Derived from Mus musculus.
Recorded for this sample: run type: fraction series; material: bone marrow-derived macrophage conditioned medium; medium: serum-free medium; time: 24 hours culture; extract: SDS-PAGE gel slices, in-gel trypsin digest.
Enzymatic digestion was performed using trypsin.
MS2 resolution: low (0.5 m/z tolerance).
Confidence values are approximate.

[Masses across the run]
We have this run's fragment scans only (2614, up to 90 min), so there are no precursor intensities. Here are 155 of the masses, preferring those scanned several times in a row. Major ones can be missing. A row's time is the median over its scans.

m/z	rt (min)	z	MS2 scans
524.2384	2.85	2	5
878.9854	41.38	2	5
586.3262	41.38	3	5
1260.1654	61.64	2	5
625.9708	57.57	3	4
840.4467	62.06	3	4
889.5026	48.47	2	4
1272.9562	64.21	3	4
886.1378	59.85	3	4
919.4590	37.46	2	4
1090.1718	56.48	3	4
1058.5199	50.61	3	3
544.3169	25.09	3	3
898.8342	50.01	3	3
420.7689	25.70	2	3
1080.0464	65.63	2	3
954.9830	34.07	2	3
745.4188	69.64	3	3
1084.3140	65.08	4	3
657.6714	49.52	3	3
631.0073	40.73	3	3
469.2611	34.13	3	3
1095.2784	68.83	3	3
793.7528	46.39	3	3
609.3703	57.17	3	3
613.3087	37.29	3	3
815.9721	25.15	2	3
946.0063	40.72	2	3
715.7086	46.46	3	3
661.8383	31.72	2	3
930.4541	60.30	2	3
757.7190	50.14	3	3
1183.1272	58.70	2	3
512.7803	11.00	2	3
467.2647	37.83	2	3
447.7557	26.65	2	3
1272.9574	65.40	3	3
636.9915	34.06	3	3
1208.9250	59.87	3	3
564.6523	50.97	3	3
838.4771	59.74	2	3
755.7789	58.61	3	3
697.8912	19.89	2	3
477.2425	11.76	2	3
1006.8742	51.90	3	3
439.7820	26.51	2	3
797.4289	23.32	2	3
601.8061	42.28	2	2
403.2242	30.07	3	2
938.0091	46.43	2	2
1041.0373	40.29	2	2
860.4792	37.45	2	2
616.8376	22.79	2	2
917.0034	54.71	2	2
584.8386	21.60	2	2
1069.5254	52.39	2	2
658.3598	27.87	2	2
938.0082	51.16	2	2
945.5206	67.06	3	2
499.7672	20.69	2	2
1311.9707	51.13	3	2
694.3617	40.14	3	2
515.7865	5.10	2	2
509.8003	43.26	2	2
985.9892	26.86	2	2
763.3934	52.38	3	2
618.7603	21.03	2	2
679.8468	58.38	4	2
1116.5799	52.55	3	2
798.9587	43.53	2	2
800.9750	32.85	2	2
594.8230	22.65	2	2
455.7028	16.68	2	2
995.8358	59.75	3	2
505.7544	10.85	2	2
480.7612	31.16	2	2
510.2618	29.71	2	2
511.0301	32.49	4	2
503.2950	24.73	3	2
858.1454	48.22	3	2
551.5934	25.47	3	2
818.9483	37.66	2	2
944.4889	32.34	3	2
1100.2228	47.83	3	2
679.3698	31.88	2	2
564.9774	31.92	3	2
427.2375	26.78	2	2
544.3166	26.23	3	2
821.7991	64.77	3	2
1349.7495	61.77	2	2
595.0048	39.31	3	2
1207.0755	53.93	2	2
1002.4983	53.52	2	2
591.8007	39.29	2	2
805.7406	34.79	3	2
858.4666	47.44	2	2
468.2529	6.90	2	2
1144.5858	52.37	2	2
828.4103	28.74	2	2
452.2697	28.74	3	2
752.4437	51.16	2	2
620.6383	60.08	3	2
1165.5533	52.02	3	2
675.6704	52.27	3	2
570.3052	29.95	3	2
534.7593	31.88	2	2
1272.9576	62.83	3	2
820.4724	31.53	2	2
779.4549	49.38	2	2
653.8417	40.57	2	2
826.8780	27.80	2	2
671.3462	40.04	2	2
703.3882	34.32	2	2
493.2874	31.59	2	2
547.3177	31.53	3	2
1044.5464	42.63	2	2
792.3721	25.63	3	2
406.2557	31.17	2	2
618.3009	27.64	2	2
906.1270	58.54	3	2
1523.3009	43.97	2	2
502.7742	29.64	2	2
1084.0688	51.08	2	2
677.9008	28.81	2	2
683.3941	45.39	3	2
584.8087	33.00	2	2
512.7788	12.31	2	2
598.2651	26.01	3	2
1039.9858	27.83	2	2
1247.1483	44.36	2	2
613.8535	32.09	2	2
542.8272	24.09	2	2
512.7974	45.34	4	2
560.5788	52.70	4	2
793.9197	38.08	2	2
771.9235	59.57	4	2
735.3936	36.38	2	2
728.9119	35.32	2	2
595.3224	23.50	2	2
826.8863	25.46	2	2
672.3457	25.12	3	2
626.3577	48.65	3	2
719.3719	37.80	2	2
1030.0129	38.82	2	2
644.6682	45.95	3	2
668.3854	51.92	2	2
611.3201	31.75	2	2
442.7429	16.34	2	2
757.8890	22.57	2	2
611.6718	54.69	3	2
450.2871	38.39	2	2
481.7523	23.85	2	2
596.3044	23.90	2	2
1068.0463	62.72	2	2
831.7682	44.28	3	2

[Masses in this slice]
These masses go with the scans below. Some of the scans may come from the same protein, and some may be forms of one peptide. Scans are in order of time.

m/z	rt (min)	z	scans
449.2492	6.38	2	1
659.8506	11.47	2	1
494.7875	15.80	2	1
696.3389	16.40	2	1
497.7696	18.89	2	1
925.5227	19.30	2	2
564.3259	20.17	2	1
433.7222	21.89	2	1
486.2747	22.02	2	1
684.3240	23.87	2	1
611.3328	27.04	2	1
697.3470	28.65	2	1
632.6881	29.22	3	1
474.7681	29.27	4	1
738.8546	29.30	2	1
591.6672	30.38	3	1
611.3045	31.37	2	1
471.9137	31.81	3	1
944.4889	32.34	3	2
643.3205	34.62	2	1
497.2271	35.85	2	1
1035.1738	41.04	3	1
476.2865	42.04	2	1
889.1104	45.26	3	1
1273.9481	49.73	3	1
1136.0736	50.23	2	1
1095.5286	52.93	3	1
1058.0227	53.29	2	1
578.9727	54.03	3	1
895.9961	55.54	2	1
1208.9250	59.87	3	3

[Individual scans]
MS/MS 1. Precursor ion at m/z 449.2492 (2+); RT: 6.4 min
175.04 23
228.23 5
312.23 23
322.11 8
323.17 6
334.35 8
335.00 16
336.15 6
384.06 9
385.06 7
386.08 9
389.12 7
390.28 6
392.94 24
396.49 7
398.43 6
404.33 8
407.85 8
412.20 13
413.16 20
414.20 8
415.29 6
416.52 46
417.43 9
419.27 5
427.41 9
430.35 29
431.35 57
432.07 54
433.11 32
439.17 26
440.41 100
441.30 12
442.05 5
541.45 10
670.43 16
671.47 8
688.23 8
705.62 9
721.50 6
Identified fragments: 175.04: y1 | 312.23: y2 | 541.45: y4 | 670.43: y5 | 392.94: y6(2+) | 228.23: b2 | 671.47: y5 iso1
Matches:
  INETKHR - very high

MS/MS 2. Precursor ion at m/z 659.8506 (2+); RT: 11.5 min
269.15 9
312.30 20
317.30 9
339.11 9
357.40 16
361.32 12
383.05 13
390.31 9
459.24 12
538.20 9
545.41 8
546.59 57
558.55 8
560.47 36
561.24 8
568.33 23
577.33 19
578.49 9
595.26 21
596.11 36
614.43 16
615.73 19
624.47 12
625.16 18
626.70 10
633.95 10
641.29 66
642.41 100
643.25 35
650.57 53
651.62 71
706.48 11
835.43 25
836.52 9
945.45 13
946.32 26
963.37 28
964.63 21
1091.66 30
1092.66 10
Identified fragments: 361.32: y3 | 577.33: y5 | 706.48: y6 | 835.43: y7 | 963.37: y8 | 1091.66: y9 | 546.59: y9(2+) | 596.11: y10(2+) | 945.45: y8-H2O | 339.11: b3-NH3 | 595.26: b5-H2O | 650.57: p-H2O(2+) | 578.49: y5 iso1 | 836.52: y7 iso1 | 1092.66: y9 iso1
Matches:
  KVKQEESESVR - very high

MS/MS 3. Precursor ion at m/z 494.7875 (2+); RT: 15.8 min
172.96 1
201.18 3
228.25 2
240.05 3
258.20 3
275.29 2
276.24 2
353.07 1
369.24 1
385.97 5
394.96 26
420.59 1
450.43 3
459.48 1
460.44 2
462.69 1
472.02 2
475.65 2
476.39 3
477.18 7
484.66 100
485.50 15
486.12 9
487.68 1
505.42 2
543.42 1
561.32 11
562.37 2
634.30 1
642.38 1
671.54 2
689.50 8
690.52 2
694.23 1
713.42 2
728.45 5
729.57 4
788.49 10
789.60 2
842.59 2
Identified fragments: 460.44: y4 | 561.32: y5 | 689.50: y6 | 788.49: y7 | 394.96: y7(2+) | 201.18: b2 | 842.59: b8 | 258.20: y2-H2O | 385.97: y7-H2O(2+) | 450.43: y8-H2O(2+) | 486.12: p-H2O(2+) | 562.37: y5 iso1 | 690.52: y6 iso1 | 789.60: y7 iso1
Matches:
  AEVKTAIEK - very high

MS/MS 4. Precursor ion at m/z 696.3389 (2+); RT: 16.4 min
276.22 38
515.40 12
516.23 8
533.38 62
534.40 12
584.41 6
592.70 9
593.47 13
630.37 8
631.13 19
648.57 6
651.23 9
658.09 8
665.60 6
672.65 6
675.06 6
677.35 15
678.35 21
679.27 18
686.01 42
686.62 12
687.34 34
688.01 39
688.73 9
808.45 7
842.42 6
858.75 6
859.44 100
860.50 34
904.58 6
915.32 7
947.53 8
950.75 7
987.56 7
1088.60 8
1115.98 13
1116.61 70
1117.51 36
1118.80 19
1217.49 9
Identified fragments: 276.22: y2 | 533.38: y4 | 648.57: y5 | 808.45: y6 | 584.41: b6 | 859.44: b8 | 987.56: b9 | 1116.61: b10 | 1217.49: b11 | 515.40: y4-H2O | 630.37: y5-H2O | 947.53: y7-NH3 | 842.42: b8-NH3 | 1088.60: a10 | 687.34: p-H2O(2+) | 534.40: y4 iso1 | 860.50: b8 iso1 | 1117.51: b10 iso1
Matches:
  VGSAIRC[Carbamidomethyl]DQETR - very high

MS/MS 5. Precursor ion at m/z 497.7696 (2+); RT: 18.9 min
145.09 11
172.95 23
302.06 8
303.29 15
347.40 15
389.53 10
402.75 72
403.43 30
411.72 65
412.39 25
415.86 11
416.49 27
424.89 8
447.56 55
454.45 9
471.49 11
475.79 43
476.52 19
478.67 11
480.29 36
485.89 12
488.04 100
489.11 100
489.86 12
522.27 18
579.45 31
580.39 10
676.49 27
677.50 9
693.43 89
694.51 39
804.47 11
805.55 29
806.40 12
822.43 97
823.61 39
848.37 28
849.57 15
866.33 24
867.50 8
Identified fragments: 303.29: y2 | 416.49: y3 | 579.45: y4 | 693.43: y5 | 347.40: y5(2+) | 822.43: y6 | 411.72: y6(2+) | 447.56: y7(2+) | 172.95: b2 | 302.06: b3 | 848.37: b7 | 424.89: b7(2+) | 676.49: y5-NH3 | 804.47: y6-H2O | 805.55: y6-NH3 | 145.09: a2 | 580.39: y4 iso1 | 677.50: y5-NH3 iso1 | 694.51: y5 iso1 | 806.40: y6-NH3 iso1 | 823.61: y6 iso1 | 849.57: b7 iso1
Matches:
  TAENYLRK - very high

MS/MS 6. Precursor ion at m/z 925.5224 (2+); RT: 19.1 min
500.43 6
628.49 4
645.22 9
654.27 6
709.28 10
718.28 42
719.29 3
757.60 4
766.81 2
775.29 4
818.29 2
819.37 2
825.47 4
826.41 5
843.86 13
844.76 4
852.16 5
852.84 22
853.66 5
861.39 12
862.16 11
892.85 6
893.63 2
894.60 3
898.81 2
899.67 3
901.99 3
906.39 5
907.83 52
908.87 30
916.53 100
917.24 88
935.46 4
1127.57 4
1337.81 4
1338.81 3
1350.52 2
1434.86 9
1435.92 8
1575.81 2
Identified fragments: 500.43: y4 | 628.49: y5 | 757.60: y6 | 1127.57: y9 | 1337.81: y11 | 1434.86: y12 | 718.28: y12(2+) | 825.47: y14(2+) | 861.39: y15(2+) | 1350.52: b12 | 1575.81: b14 | 709.28: y12-H2O(2+) | 819.37: b8-NH3 | 916.53: p-H2O(2+) | 1338.81: y11 iso1 | 1435.92: y12 iso1
Matches:
  EATNPPIIQEEKPKKK - very high

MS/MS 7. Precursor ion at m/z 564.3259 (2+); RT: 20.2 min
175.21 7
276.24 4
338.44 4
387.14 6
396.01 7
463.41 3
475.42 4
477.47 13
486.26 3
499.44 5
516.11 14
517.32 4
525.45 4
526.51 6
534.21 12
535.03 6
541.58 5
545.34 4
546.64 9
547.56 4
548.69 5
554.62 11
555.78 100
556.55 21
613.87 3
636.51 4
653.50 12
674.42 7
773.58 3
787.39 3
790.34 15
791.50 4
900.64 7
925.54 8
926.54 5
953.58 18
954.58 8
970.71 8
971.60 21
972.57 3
Identified fragments: 175.21: y1 | 475.42: y3 | 674.42: y5 | 900.64: y7 | 971.60: y8 | 486.26: y8(2+) | 525.45: b5 | 653.50: b6 | 953.58: b8 | 477.47: b8(2+) | 636.51: b6-NH3 | 773.58: b7-NH3 | 555.78: p-H2O(2+) | 972.57: y8 iso1
Matches:
  RALLAQHYR - very high

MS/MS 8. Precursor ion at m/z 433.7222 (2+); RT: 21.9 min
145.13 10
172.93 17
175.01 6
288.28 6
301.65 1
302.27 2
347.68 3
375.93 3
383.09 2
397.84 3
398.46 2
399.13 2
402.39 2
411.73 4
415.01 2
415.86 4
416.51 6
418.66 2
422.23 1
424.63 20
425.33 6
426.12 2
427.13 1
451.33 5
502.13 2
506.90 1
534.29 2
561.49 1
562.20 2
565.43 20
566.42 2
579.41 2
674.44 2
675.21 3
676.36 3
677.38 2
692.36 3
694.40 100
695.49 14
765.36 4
Compared with scan 5, the neutral mass is about 128.09 Da lighter. The peaks in common include scan 5's b2 and b3. Shifted by that mass: that scan's y2 to 175.01 (y1 here), y3 to 288.28 (y2 here), y4 to 451.33 (y3 here), y5 to 565.43 (y4 here), y6 to 694.40 (y5 here).
Identified fragments: 175.01: y1 | 288.28: y2 | 451.33: y3 | 565.43: y4 | 694.40: y5 | 347.68: y5(2+) | 765.36: y6 | 172.93: b2 | 302.27: b3 | 579.41: b5 | 692.36: b6 | 675.21: b6-NH3 | 145.13: a2 | 424.63: p-H2O(2+) | 566.42: y4 iso1 | 695.49: y5 iso1
Matches:
  TAENYLR - very high

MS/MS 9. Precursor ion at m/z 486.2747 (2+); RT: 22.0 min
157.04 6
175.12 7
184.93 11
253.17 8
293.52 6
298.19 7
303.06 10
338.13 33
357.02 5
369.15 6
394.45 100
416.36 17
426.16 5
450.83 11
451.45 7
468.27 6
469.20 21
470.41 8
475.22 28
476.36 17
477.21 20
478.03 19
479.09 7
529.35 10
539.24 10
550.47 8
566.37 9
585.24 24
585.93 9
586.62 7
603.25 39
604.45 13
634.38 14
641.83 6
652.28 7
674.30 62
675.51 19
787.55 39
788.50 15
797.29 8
Compared with scan 7, this peptide measures about 156.10 Da lighter. The peaks in common include scan 7's y1, y3 and y5. Moved by the same mass: scan 7's b5 to 369.15 (b4 here), b8 to 797.29 (b7 here).
Identified fragments: 175.12: y1 | 338.13: y2 | 475.22: y3 | 603.25: y4 | 674.30: y5 | 787.55: y6 | 394.45: y6(2+) | 450.83: y7(2+) | 298.19: b3 | 369.15: b4 | 634.38: b6 | 797.29: b7 | 585.24: y4-H2O | 477.21: p-H2O(2+) | 604.45: y4 iso1 | 788.50: y6 iso1
Matches:
  ALLAQHYR - very high

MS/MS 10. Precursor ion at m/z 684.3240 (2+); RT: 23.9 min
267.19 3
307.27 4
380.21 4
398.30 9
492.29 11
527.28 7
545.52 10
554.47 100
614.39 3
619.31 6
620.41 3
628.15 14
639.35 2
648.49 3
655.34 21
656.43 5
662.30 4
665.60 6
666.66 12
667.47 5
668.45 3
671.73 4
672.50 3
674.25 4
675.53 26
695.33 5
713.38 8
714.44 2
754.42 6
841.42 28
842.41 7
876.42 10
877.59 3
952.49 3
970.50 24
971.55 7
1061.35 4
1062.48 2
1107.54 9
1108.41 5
Identified fragments: 545.52: y4 | 674.25: y5 | 876.42: y7 | 492.29: b4 | 527.28: y4-H2O | 675.53: p-H2O(2+) | 877.59: y7 iso1
Matches:
  EKSM[Oxidation]MAENKQR - high

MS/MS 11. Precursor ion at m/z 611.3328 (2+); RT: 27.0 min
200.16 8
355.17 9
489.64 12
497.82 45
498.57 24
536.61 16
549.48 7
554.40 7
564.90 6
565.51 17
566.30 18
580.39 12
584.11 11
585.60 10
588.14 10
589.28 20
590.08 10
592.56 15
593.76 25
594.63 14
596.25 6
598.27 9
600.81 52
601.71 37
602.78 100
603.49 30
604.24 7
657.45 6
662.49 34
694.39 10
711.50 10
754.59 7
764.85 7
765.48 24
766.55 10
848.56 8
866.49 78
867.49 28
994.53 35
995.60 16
Compared with scan 8, this peptide measures about 355.22 Da heavier. Shared peaks include that scan's y4, y5 and y6. Shifted by that mass: scan 8's b3 to 657.45 (b6 here).
Identified fragments: 565.51: y4 | 694.39: y5 | 765.48: y6 | 866.49: y7 | 994.53: y8 | 497.82: y8(2+) | 554.40: y9(2+) | 657.45: b6 | 848.56: y7-H2O | 754.59: b7-NH3 | 200.16: a2 | 602.78: p-H2O(2+) | 766.55: y6 iso1 | 867.49: y7 iso1 | 995.60: y8 iso1
Matches:
  NIKTAENYLR - very high

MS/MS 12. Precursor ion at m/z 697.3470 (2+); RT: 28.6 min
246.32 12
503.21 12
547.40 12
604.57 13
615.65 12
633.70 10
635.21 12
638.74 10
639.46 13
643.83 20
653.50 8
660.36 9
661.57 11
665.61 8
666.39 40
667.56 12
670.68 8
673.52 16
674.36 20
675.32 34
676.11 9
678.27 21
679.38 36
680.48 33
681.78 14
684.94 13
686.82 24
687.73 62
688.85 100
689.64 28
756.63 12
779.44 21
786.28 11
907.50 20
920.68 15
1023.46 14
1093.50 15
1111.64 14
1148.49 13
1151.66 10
Identified fragments: 246.32: y2 | 503.21: y4 | 666.39: y5 | 779.44: y6 | 907.50: y7 | 1093.50: y9 | 547.40: y9(2+) | 604.57: y10(2+) | 1148.49: b9 | 667.56: y5 iso1
Matches:
  WNGEKLYQEAR - very high

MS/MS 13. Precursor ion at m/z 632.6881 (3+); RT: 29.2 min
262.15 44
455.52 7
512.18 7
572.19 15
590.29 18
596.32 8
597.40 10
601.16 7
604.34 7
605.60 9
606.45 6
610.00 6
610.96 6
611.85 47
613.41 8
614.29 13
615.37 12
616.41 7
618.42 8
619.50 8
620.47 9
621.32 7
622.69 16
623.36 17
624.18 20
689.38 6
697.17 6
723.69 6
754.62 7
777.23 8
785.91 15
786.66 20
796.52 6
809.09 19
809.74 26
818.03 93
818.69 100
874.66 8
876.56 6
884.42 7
Identified fragments: 262.15: y2 | 618.42: y5 | 689.38: y6 | 874.66: y8 | 754.62: y14(2+) | 884.42: y16(2+) | 590.29: y16(3+) | 796.52: b7 | 455.52: b8(2+) | 512.18: b9(2+) | 604.34: b11(2+) | 818.03: b15(2+) | 809.09: b15-H2O(2+)
Matches:
  KLM[Oxidation]HQAALLGQALKDSR - very high

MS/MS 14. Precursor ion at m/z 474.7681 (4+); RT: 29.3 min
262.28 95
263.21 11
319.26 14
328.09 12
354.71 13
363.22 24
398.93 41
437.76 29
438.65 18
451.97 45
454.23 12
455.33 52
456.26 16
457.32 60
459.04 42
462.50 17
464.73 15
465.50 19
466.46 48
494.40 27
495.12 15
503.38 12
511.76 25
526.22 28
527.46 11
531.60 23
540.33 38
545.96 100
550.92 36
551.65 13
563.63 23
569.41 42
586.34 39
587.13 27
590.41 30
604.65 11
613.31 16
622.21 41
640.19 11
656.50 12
The same neutral mass as scan 13, at another charge and at about the same time. Shared peaks include that scan's b8(2+), b9(2+), b11(2+) and y2.
Identified fragments: 262.28: y2 | 437.76: y8(2+) | 494.40: y9(2+) | 550.92: y10(2+) | 586.34: y11(2+) | 622.21: y12(2+) | 526.22: b4 | 363.22: b6(2+) | 398.93: b7(2+) | 455.33: b8(2+) | 511.76: b9(2+) | 540.33: b10(2+) | 604.65: b11(2+) | 640.19: b12(2+) | 545.96: b15(3+)
Matches:
  KLM[Oxidation]HQAALLGQALKDSR - very high

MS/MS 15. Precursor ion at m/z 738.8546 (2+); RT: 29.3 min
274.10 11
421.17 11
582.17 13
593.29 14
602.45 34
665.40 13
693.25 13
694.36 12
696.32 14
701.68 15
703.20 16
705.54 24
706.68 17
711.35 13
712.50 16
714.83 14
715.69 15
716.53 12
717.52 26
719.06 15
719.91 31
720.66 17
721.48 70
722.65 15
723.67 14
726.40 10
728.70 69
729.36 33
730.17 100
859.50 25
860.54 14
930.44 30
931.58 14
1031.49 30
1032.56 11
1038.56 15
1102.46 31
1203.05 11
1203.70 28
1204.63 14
Identified fragments: 696.32: y5 | 859.50: y6 | 930.44: y7 | 1031.49: y8 | 1102.46: y9 | 1203.70: y10 | 602.45: y10(2+) | 274.10: b2 | 1038.56: b9 | 421.17: y3-H2O or y6-H2O(2+) | 730.17: p-H2O(2+) | 860.54: y6 iso1 | 931.58: y7 iso1 | 1032.56: y8 iso1 | 1204.63: y10 iso1
Matches:
  SWTATAYKEYEK - very high

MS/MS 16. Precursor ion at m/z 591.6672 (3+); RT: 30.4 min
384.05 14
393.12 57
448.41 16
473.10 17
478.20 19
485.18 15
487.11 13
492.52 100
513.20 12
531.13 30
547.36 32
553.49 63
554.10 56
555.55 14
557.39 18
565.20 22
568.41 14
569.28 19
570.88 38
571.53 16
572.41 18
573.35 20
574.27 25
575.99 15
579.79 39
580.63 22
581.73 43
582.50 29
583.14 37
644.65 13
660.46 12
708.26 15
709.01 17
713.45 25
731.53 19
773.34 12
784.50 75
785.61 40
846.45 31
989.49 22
Identified fragments: 784.50: y7 | 531.13: y9(2+) | 644.65: y12(2+) | 553.49: y15(3+) | 557.39: b5 | 713.45: b7 | 989.49: b9 | 568.41: y5-H2O | 785.61: y7 iso1
Matches:
  DNKQAGVFEPTIVKVK - high

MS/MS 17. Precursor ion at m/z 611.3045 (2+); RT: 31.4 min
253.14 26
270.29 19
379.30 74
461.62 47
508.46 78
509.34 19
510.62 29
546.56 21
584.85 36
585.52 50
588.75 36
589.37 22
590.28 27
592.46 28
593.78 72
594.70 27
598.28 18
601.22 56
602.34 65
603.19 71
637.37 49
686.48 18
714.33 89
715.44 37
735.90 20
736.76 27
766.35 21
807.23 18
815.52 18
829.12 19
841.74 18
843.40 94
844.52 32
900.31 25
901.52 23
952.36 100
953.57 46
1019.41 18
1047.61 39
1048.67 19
Identified fragments: 379.30: y3 | 508.46: y4 | 637.37: y5 | 766.35: y6 | 952.36: y7 | 270.29: b2 | 585.52: b4 | 714.33: b5 | 843.40: b6 | 900.31: b7 | 1047.61: b8 | 253.14: b2-NH3 | 602.34: p-H2O(2+) | 603.19: p-NH3(2+) | 509.34: y4 iso1 | 715.44: b5 iso1 | 844.52: b6 iso1 | 1048.67: b8 iso1
Matches:
  LRWEEEGFR - very high

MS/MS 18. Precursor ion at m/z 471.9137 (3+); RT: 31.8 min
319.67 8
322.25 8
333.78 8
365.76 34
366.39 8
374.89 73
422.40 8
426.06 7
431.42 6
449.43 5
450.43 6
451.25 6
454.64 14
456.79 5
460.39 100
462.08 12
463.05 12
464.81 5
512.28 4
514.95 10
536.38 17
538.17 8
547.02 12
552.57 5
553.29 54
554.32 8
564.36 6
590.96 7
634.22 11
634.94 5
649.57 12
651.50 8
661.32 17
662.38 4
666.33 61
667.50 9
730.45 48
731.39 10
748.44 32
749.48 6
Identified fragments: 322.25: y2 | 450.43: y3 | 564.36: y4 | 651.50: y5 | 748.44: y6 | 374.89: y6(2+) | 431.42: y7(2+) | 553.29: b4 | 666.33: b5 | 333.78: b5(2+) | 547.02: b9(2+) | 536.38: b4-NH3 | 422.40: y7-H2O(2+) or b3-NH3 | 554.32: b4 iso1 | 667.50: b5 iso1 | 749.48: y6 iso1
Matches:
  KFYNLPSNQFR - very high

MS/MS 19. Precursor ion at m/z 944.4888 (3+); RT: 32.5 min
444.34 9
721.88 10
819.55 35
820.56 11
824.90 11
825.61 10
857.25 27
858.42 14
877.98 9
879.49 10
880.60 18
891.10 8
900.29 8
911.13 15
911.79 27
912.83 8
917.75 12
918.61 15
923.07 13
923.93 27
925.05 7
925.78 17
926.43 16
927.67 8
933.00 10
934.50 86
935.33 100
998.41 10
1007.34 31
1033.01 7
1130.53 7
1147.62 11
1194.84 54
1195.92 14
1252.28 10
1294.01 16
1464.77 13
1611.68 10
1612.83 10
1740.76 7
Identified fragments: 819.55: y7 | 918.61: y8 | 1147.62: y10 | 926.43: y17(2+) | 1033.01: y19(2+) | 1194.84: y22(2+) | 1252.28: y23(2+) | 877.98: y24(3+) | 444.34: b4 | 721.88: b13(2+) | 900.29: b17(2+) | 1007.34: b19(2+) | 1294.01: b24(2+) | 1130.53: y10-NH3 | 917.75: y17-H2O(2+) | 820.56: y7 iso1
Matches:
  LSKDPNIVIAKM[Oxidation]DATANDVPSPYEVK - high

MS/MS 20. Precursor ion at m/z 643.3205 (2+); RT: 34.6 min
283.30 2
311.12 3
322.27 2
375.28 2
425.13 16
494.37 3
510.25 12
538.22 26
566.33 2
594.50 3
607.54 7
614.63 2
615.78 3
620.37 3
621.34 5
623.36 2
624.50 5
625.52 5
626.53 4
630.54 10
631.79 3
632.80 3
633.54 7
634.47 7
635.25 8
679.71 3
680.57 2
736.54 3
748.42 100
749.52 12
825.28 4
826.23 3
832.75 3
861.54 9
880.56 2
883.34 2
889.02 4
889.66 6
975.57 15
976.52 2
Compared with scan 18, the neutral mass is about 128.09 Da lighter. The peaks in common include that scan's y2 and y6. Moved by the same mass: scan 18's b4 to 425.13 (b3 here), b5 to 538.22 (b4 here).
Identified fragments: 322.27: y2 | 748.42: y6 | 861.54: y7 | 975.57: y8 | 311.12: b2 | 425.13: b3 | 538.22: b4 | 635.25: b5 | 510.25: a4 | 749.52: y6 iso1 | 976.52: y8 iso1
Matches:
  FYNLPSNQFR - very high

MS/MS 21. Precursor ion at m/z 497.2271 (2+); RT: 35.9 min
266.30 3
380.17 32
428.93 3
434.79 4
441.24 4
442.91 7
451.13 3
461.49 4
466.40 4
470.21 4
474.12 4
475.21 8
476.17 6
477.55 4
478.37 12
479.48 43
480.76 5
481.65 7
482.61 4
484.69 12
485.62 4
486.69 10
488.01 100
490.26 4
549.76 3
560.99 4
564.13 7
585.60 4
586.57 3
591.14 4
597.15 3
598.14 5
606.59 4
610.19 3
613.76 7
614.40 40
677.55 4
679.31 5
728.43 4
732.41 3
Identified fragments: 266.30: y2 | 380.17: y3 | 679.31: y5 | 614.40: b5 | 728.43: b6 | 475.21: y4-H2O | 488.01: p-H2O(2+)
Matches:
  SNLWLNC[Carbamidomethyl]S - high

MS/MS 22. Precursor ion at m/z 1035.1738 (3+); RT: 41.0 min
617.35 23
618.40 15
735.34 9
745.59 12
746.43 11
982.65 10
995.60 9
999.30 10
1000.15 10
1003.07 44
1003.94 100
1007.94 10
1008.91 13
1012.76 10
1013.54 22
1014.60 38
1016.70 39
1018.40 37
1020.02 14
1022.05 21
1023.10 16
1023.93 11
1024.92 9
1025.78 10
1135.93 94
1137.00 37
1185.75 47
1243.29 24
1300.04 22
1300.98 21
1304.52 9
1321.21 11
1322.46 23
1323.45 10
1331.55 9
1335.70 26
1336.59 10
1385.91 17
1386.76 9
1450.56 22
Identified fragments: 1135.93: y20(2+) | 1300.04: y23(2+) | 1385.91: y25(2+) | 735.34: b7 | 1018.40: b10 | 1322.46: b24(2+)
Matches:
  M[Oxidation]DATANDVPSPYEVKGFPTIYFSPANKK - low

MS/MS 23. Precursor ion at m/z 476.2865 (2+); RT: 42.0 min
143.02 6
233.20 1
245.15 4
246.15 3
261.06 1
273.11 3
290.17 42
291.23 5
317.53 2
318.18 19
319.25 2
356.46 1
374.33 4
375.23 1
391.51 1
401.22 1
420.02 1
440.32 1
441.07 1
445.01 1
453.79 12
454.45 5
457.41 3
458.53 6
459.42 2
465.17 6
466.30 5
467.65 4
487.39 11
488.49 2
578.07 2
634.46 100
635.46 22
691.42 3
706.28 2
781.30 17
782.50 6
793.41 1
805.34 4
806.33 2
Identified fragments: 374.33: y3 | 487.39: y4 | 465.17: b4 | 290.17: b5(2+) | 805.34: b7 | 375.23: y3 iso1 | 488.49: y4 iso1 | 806.33: b7 iso1
Matches:
  DIHVLQVK - high

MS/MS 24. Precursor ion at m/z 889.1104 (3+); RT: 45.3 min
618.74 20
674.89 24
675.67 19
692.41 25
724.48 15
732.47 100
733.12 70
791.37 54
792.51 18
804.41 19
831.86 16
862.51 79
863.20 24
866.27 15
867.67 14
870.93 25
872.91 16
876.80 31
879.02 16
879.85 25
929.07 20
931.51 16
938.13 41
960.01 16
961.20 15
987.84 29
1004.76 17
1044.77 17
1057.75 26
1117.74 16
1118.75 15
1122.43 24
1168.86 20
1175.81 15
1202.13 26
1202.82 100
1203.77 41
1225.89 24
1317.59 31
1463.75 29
Identified fragments: 692.41: y5 | 791.37: y6 | 1004.76: y8 | 1202.82: y10 | 1317.59: y11 | 931.51: y15(2+) | 1057.75: y17(2+) | 1122.43: y18(2+) | 804.41: b6 | 674.89: b10(2+) | 1463.75: b11 | 732.47: b11(2+) | 831.86: b13(2+) | 938.13: b15(2+) | 987.84: b16(2+) | 1117.74: b18(2+) | 929.07: b15-H2O(2+) | 792.51: y6 iso1 | 1203.77: y10 iso1
Matches:
  FFKEHDFFHLDPTNVVLFEQR - very high

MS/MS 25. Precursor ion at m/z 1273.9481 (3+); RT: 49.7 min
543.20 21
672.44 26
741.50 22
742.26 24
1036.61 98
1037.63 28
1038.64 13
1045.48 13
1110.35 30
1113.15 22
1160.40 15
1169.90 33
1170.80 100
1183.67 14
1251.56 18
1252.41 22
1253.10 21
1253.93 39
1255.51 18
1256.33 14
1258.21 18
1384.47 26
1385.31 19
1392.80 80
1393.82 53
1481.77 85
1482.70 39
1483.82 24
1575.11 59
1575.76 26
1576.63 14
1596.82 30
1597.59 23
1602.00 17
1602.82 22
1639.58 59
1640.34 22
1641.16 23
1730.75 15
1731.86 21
Identified fragments: 672.44: y6 | 1036.61: y10 | 1183.67: y11 | 1481.77: y14 | 741.50: y14(2+) | 1596.82: y15 | 1045.48: y19(2+) | 1110.35: y20(2+) | 1602.00: b14 | 1169.90: b20(2+) | 1392.80: b24(2+) | 1575.11: b28(2+) | 1639.58: b29(2+) | 1253.10: b22-H2O(2+) | 1037.63: y10 iso1 | 1482.70: y14 iso1
Matches:
  LVLNKNPVNYFAEVEQM[Oxidation]AFDPSNM[Oxidation]PPGIEPSPDK - high

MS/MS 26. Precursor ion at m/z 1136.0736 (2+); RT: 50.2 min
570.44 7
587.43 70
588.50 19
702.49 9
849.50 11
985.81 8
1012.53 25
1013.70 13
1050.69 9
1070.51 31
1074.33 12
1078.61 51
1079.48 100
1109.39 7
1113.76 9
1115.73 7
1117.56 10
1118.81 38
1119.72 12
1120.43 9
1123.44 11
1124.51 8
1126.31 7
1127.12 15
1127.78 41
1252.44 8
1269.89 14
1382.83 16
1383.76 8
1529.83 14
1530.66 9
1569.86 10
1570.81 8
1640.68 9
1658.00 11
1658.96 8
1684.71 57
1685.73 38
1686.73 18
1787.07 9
Identified fragments: 587.43: y5 | 702.49: y6 | 849.50: y7 | 1012.53: y8 | 1269.89: y10 | 1382.83: y11 | 1529.83: y12 | 1658.00: y13 | 1787.07: y14 | 1078.61: y18(2+) | 1569.86: b13 | 1684.71: b14 | 570.44: y5-NH3 | 1127.12: p-H2O(2+) | 588.50: y5 iso1 | 1013.70: y8 iso1 | 1383.76: y11 iso1 | 1530.66: y12 iso1 | 1570.81: b13 iso1 | 1658.96: y13 iso1 | 1685.73: b14 iso1
Matches:
  DGKALEQFLQEYFDGNLKR - very high

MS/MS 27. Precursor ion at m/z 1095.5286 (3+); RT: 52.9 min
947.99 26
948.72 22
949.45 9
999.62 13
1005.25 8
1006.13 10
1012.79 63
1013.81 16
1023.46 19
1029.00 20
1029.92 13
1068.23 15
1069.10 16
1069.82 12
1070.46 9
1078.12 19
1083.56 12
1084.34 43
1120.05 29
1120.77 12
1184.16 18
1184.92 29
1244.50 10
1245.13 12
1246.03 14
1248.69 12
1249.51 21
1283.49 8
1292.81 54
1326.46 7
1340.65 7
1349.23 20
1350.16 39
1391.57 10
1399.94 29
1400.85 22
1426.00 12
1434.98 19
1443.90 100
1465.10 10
Identified fragments: 947.99: y17(2+) | 1012.79: y18(2+) | 1069.10: y19(2+) | 1120.05: y20(2+) | 1184.16: y21(2+) | 1248.69: y22(2+) | 1349.23: y24(2+) | 1399.94: y25(2+) | 1246.03: b24(2+) | 1244.50: b12-NH3
Matches:
  VTAQSTNSEETIEGEFNTVLLAVGRDSC[Carbamidomethyl]TR - high

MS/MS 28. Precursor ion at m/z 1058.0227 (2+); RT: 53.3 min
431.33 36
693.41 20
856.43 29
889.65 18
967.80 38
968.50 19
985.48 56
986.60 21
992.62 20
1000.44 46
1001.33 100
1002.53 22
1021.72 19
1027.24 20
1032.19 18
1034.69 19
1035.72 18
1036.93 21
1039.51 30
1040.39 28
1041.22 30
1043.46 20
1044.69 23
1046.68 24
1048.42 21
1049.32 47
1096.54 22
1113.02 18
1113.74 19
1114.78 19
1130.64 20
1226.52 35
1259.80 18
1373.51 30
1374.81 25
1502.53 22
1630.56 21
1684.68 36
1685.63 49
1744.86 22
Relative to scan 26, the neutral mass is about 156.10 Da lighter. Recurring here: that scan's b14. Shifted by that mass: that scan's y5 to 431.33 (y4 here), y7 to 693.41 (y6 here), y8 to 856.43 (y7 here), y11 to 1226.52 (y10 here), y12 to 1373.51 (y11 here).
Identified fragments: 431.33: y4 | 693.41: y6 | 856.43: y7 | 985.48: y8 | 1226.52: y10 | 1373.51: y11 | 1630.56: y13 | 1000.44: y17(2+) | 889.65: b8 | 1130.64: b10 | 1259.80: b11 | 1684.68: b14 | 968.50: y8-NH3 | 1096.54: y9-NH3 | 1049.32: p-H2O(2+) | 986.60: y8 iso1
Matches:
  DGKALEQFLQEYFDGNLK - very high

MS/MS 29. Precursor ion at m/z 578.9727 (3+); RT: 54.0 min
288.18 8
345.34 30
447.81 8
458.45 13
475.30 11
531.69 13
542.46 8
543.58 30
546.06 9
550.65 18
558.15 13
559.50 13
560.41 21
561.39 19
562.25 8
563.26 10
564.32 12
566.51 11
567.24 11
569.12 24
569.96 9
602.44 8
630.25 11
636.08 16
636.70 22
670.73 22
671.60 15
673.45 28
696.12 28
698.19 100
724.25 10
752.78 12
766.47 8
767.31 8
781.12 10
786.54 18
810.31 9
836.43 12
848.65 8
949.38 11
Identified fragments: 673.45: y5 | 786.54: y6 | 458.45: y7(2+) | 949.38: b8 | 475.30: b8(2+) | 531.69: b9(2+) or y8(2+)
Matches:
  TVTEQNM[Oxidation]EIEKLRK - high

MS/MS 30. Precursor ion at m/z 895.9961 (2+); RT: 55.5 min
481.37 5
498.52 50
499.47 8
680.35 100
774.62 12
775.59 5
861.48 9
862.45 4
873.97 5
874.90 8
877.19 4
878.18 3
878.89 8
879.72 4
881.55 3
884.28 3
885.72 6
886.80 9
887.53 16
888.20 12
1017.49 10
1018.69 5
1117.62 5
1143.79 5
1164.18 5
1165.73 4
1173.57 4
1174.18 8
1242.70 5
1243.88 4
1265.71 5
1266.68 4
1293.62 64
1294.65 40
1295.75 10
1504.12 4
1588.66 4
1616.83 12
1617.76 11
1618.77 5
Identified fragments: 498.52: y4 | 774.62: y6 | 680.35: y11(2+) | 1017.49: b9 | 1293.62: b11 | 1616.83: b14 | 481.37: y4-NH3 | 1242.70: y10-NH3 | 1265.71: a11 | 886.80: p-H2O(2+) | 499.47: y4 iso1 | 775.59: y6 iso1 | 1018.69: b9 iso1 | 1243.88: y10-NH3 iso1 | 1294.65: b11 iso1 | 1617.76: b14 iso1
Matches:
  GFLDVVTREFEPLLR - very high

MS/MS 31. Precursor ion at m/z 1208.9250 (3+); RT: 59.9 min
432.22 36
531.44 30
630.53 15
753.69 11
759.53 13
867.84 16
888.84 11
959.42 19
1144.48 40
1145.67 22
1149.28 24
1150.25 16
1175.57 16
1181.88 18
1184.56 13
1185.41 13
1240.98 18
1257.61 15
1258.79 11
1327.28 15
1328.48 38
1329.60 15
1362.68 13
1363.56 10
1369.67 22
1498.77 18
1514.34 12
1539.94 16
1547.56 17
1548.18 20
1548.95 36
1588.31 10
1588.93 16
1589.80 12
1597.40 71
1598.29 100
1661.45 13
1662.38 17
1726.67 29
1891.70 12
Identified fragments: 432.22: y3 | 531.44: y4 | 759.53: y6 | 959.42: y8 | 1144.48: y10 | 1257.61: y11 | 867.84: y15(2+) | 1149.28: y20(2+) | 1327.28: y23(2+) | 1362.68: y24(2+) | 1328.48: b14 | 1184.56: b23(2+) | 1240.98: b24(2+) | 1548.18: b30(2+) | 1597.40: b31(2+) | 1661.45: b32(2+) | 1175.57: b23-H2O(2+) | 1588.31: b31-H2O(2+) | 1145.67: y10 iso1 | 1258.79: y11 iso1 | 1329.60: b14 iso1
Matches:
  ASGASILSTLANLEGEETFEVTM[Oxidation]LGQAEEVVQER - high

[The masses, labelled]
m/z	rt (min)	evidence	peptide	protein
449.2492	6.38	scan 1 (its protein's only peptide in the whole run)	INETKHR	Fggy (rests on one peptide)
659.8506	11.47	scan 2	KVKQEESESVR	Pla2g7
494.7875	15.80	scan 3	AEVKTAIEK	Mmp8
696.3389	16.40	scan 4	VGSAIRC[Carbamidomethyl]DQETR	Uap1l1
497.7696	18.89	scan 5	TAENYLRK	Mmp8
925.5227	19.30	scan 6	EATNPPIIQEEKPKKK	Pdia3
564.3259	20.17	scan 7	RALLAQHYR	Uap1l1
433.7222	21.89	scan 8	TAENYLR	Mmp8
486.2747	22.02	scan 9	ALLAQHYR	Uap1l1
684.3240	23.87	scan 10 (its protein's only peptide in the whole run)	EKSM[Oxidation]MAENKQR	Iqcg (rests on one peptide)
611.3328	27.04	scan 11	NIKTAENYLR	Mmp8
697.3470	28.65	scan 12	WNGEKLYQEAR	Mpo
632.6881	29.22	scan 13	KLM[Oxidation]HQAALLGQALKDSR	Txnrd1
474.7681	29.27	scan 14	KLM[Oxidation]HQAALLGQALKDSR	Txnrd1
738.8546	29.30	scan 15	SWTATAYKEYEK	Ctsc
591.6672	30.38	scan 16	DNKQAGVFEPTIVKVK	Tcp1
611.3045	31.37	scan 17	LRWEEEGFR	Uap1l1
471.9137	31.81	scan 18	KFYNLPSNQFR	Mmp8
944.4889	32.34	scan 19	LSKDPNIVIAKM[Oxidation]DATANDVPSPYEVK	Pdia3
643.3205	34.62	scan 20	FYNLPSNQFR	Mmp8
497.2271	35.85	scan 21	SNLWLNC[Carbamidomethyl]S	Mmp8
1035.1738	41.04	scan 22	M[Oxidation]DATANDVPSPYEVKGFPTIYFSPANKK (uncertain)	Pdia3, if the peptide is right
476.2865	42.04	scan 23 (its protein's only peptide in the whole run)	DIHVLQVK	Nlrp4e (rests on one peptide)
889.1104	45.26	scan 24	FFKEHDFFHLDPTNVVLFEQR	Uap1l1
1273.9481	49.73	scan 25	LVLNKNPVNYFAEVEQM[Oxidation]AFDPSNM[Oxidation]PPGIEPSPDK	Cat
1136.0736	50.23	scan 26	DGKALEQFLQEYFDGNLKR	Pdia3
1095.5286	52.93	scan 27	VTAQSTNSEETIEGEFNTVLLAVGRDSC[Carbamidomethyl]TR	Txnrd1
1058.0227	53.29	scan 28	DGKALEQFLQEYFDGNLK	Pdia3
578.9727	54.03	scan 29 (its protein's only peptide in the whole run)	TVTEQNM[Oxidation]EIEKLRK	Sclt1 (rests on one peptide)
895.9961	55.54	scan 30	GFLDVVTREFEPLLR	Uap1l1
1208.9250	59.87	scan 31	ASGASILSTLANLEGEETFEVTM[Oxidation]LGQAEEVVQER	Tcp1

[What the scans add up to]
- Scans 3, 5, 8, 11, 18, 20 and 21: 7 peptides of Neutrophil collagenase (Mmp8, O70138). These scans cover residues 31-51, 127-135 and 458-465 of its 465 residues.
- Scans 4, 7, 9, 17, 24 and 30: 6 peptides of UDP-N-acetylhexosamine pyrophosphorylase-like protein 1 (Uap1l1, Q3TW96). These scans cover residues 79-99, 180-200, 339-353 and 425-433 of its 507 residues.
- Scans 6, 19, 26 and 28: 4 peptides of Protein disulfide-isomerase A3 (Pdia3, P27773). These scans cover residues 345-363, 423-448 and 483-498 of its 505 residues. Scan 22 may belong here too.
- Scans 13, 14 and 27: 2 peptides of Thioredoxin reductase 1, cytoplasmic (Txnrd1, Q9JMH6). These scans cover residues 182-198 and 383-412 of its 613 residues.
- Scans 16 and 31: 2 peptides of T-complex protein 1 subunit alpha (Tcp1, P11983). These scans cover residues 322-355 and 497-512 of its 556 residues.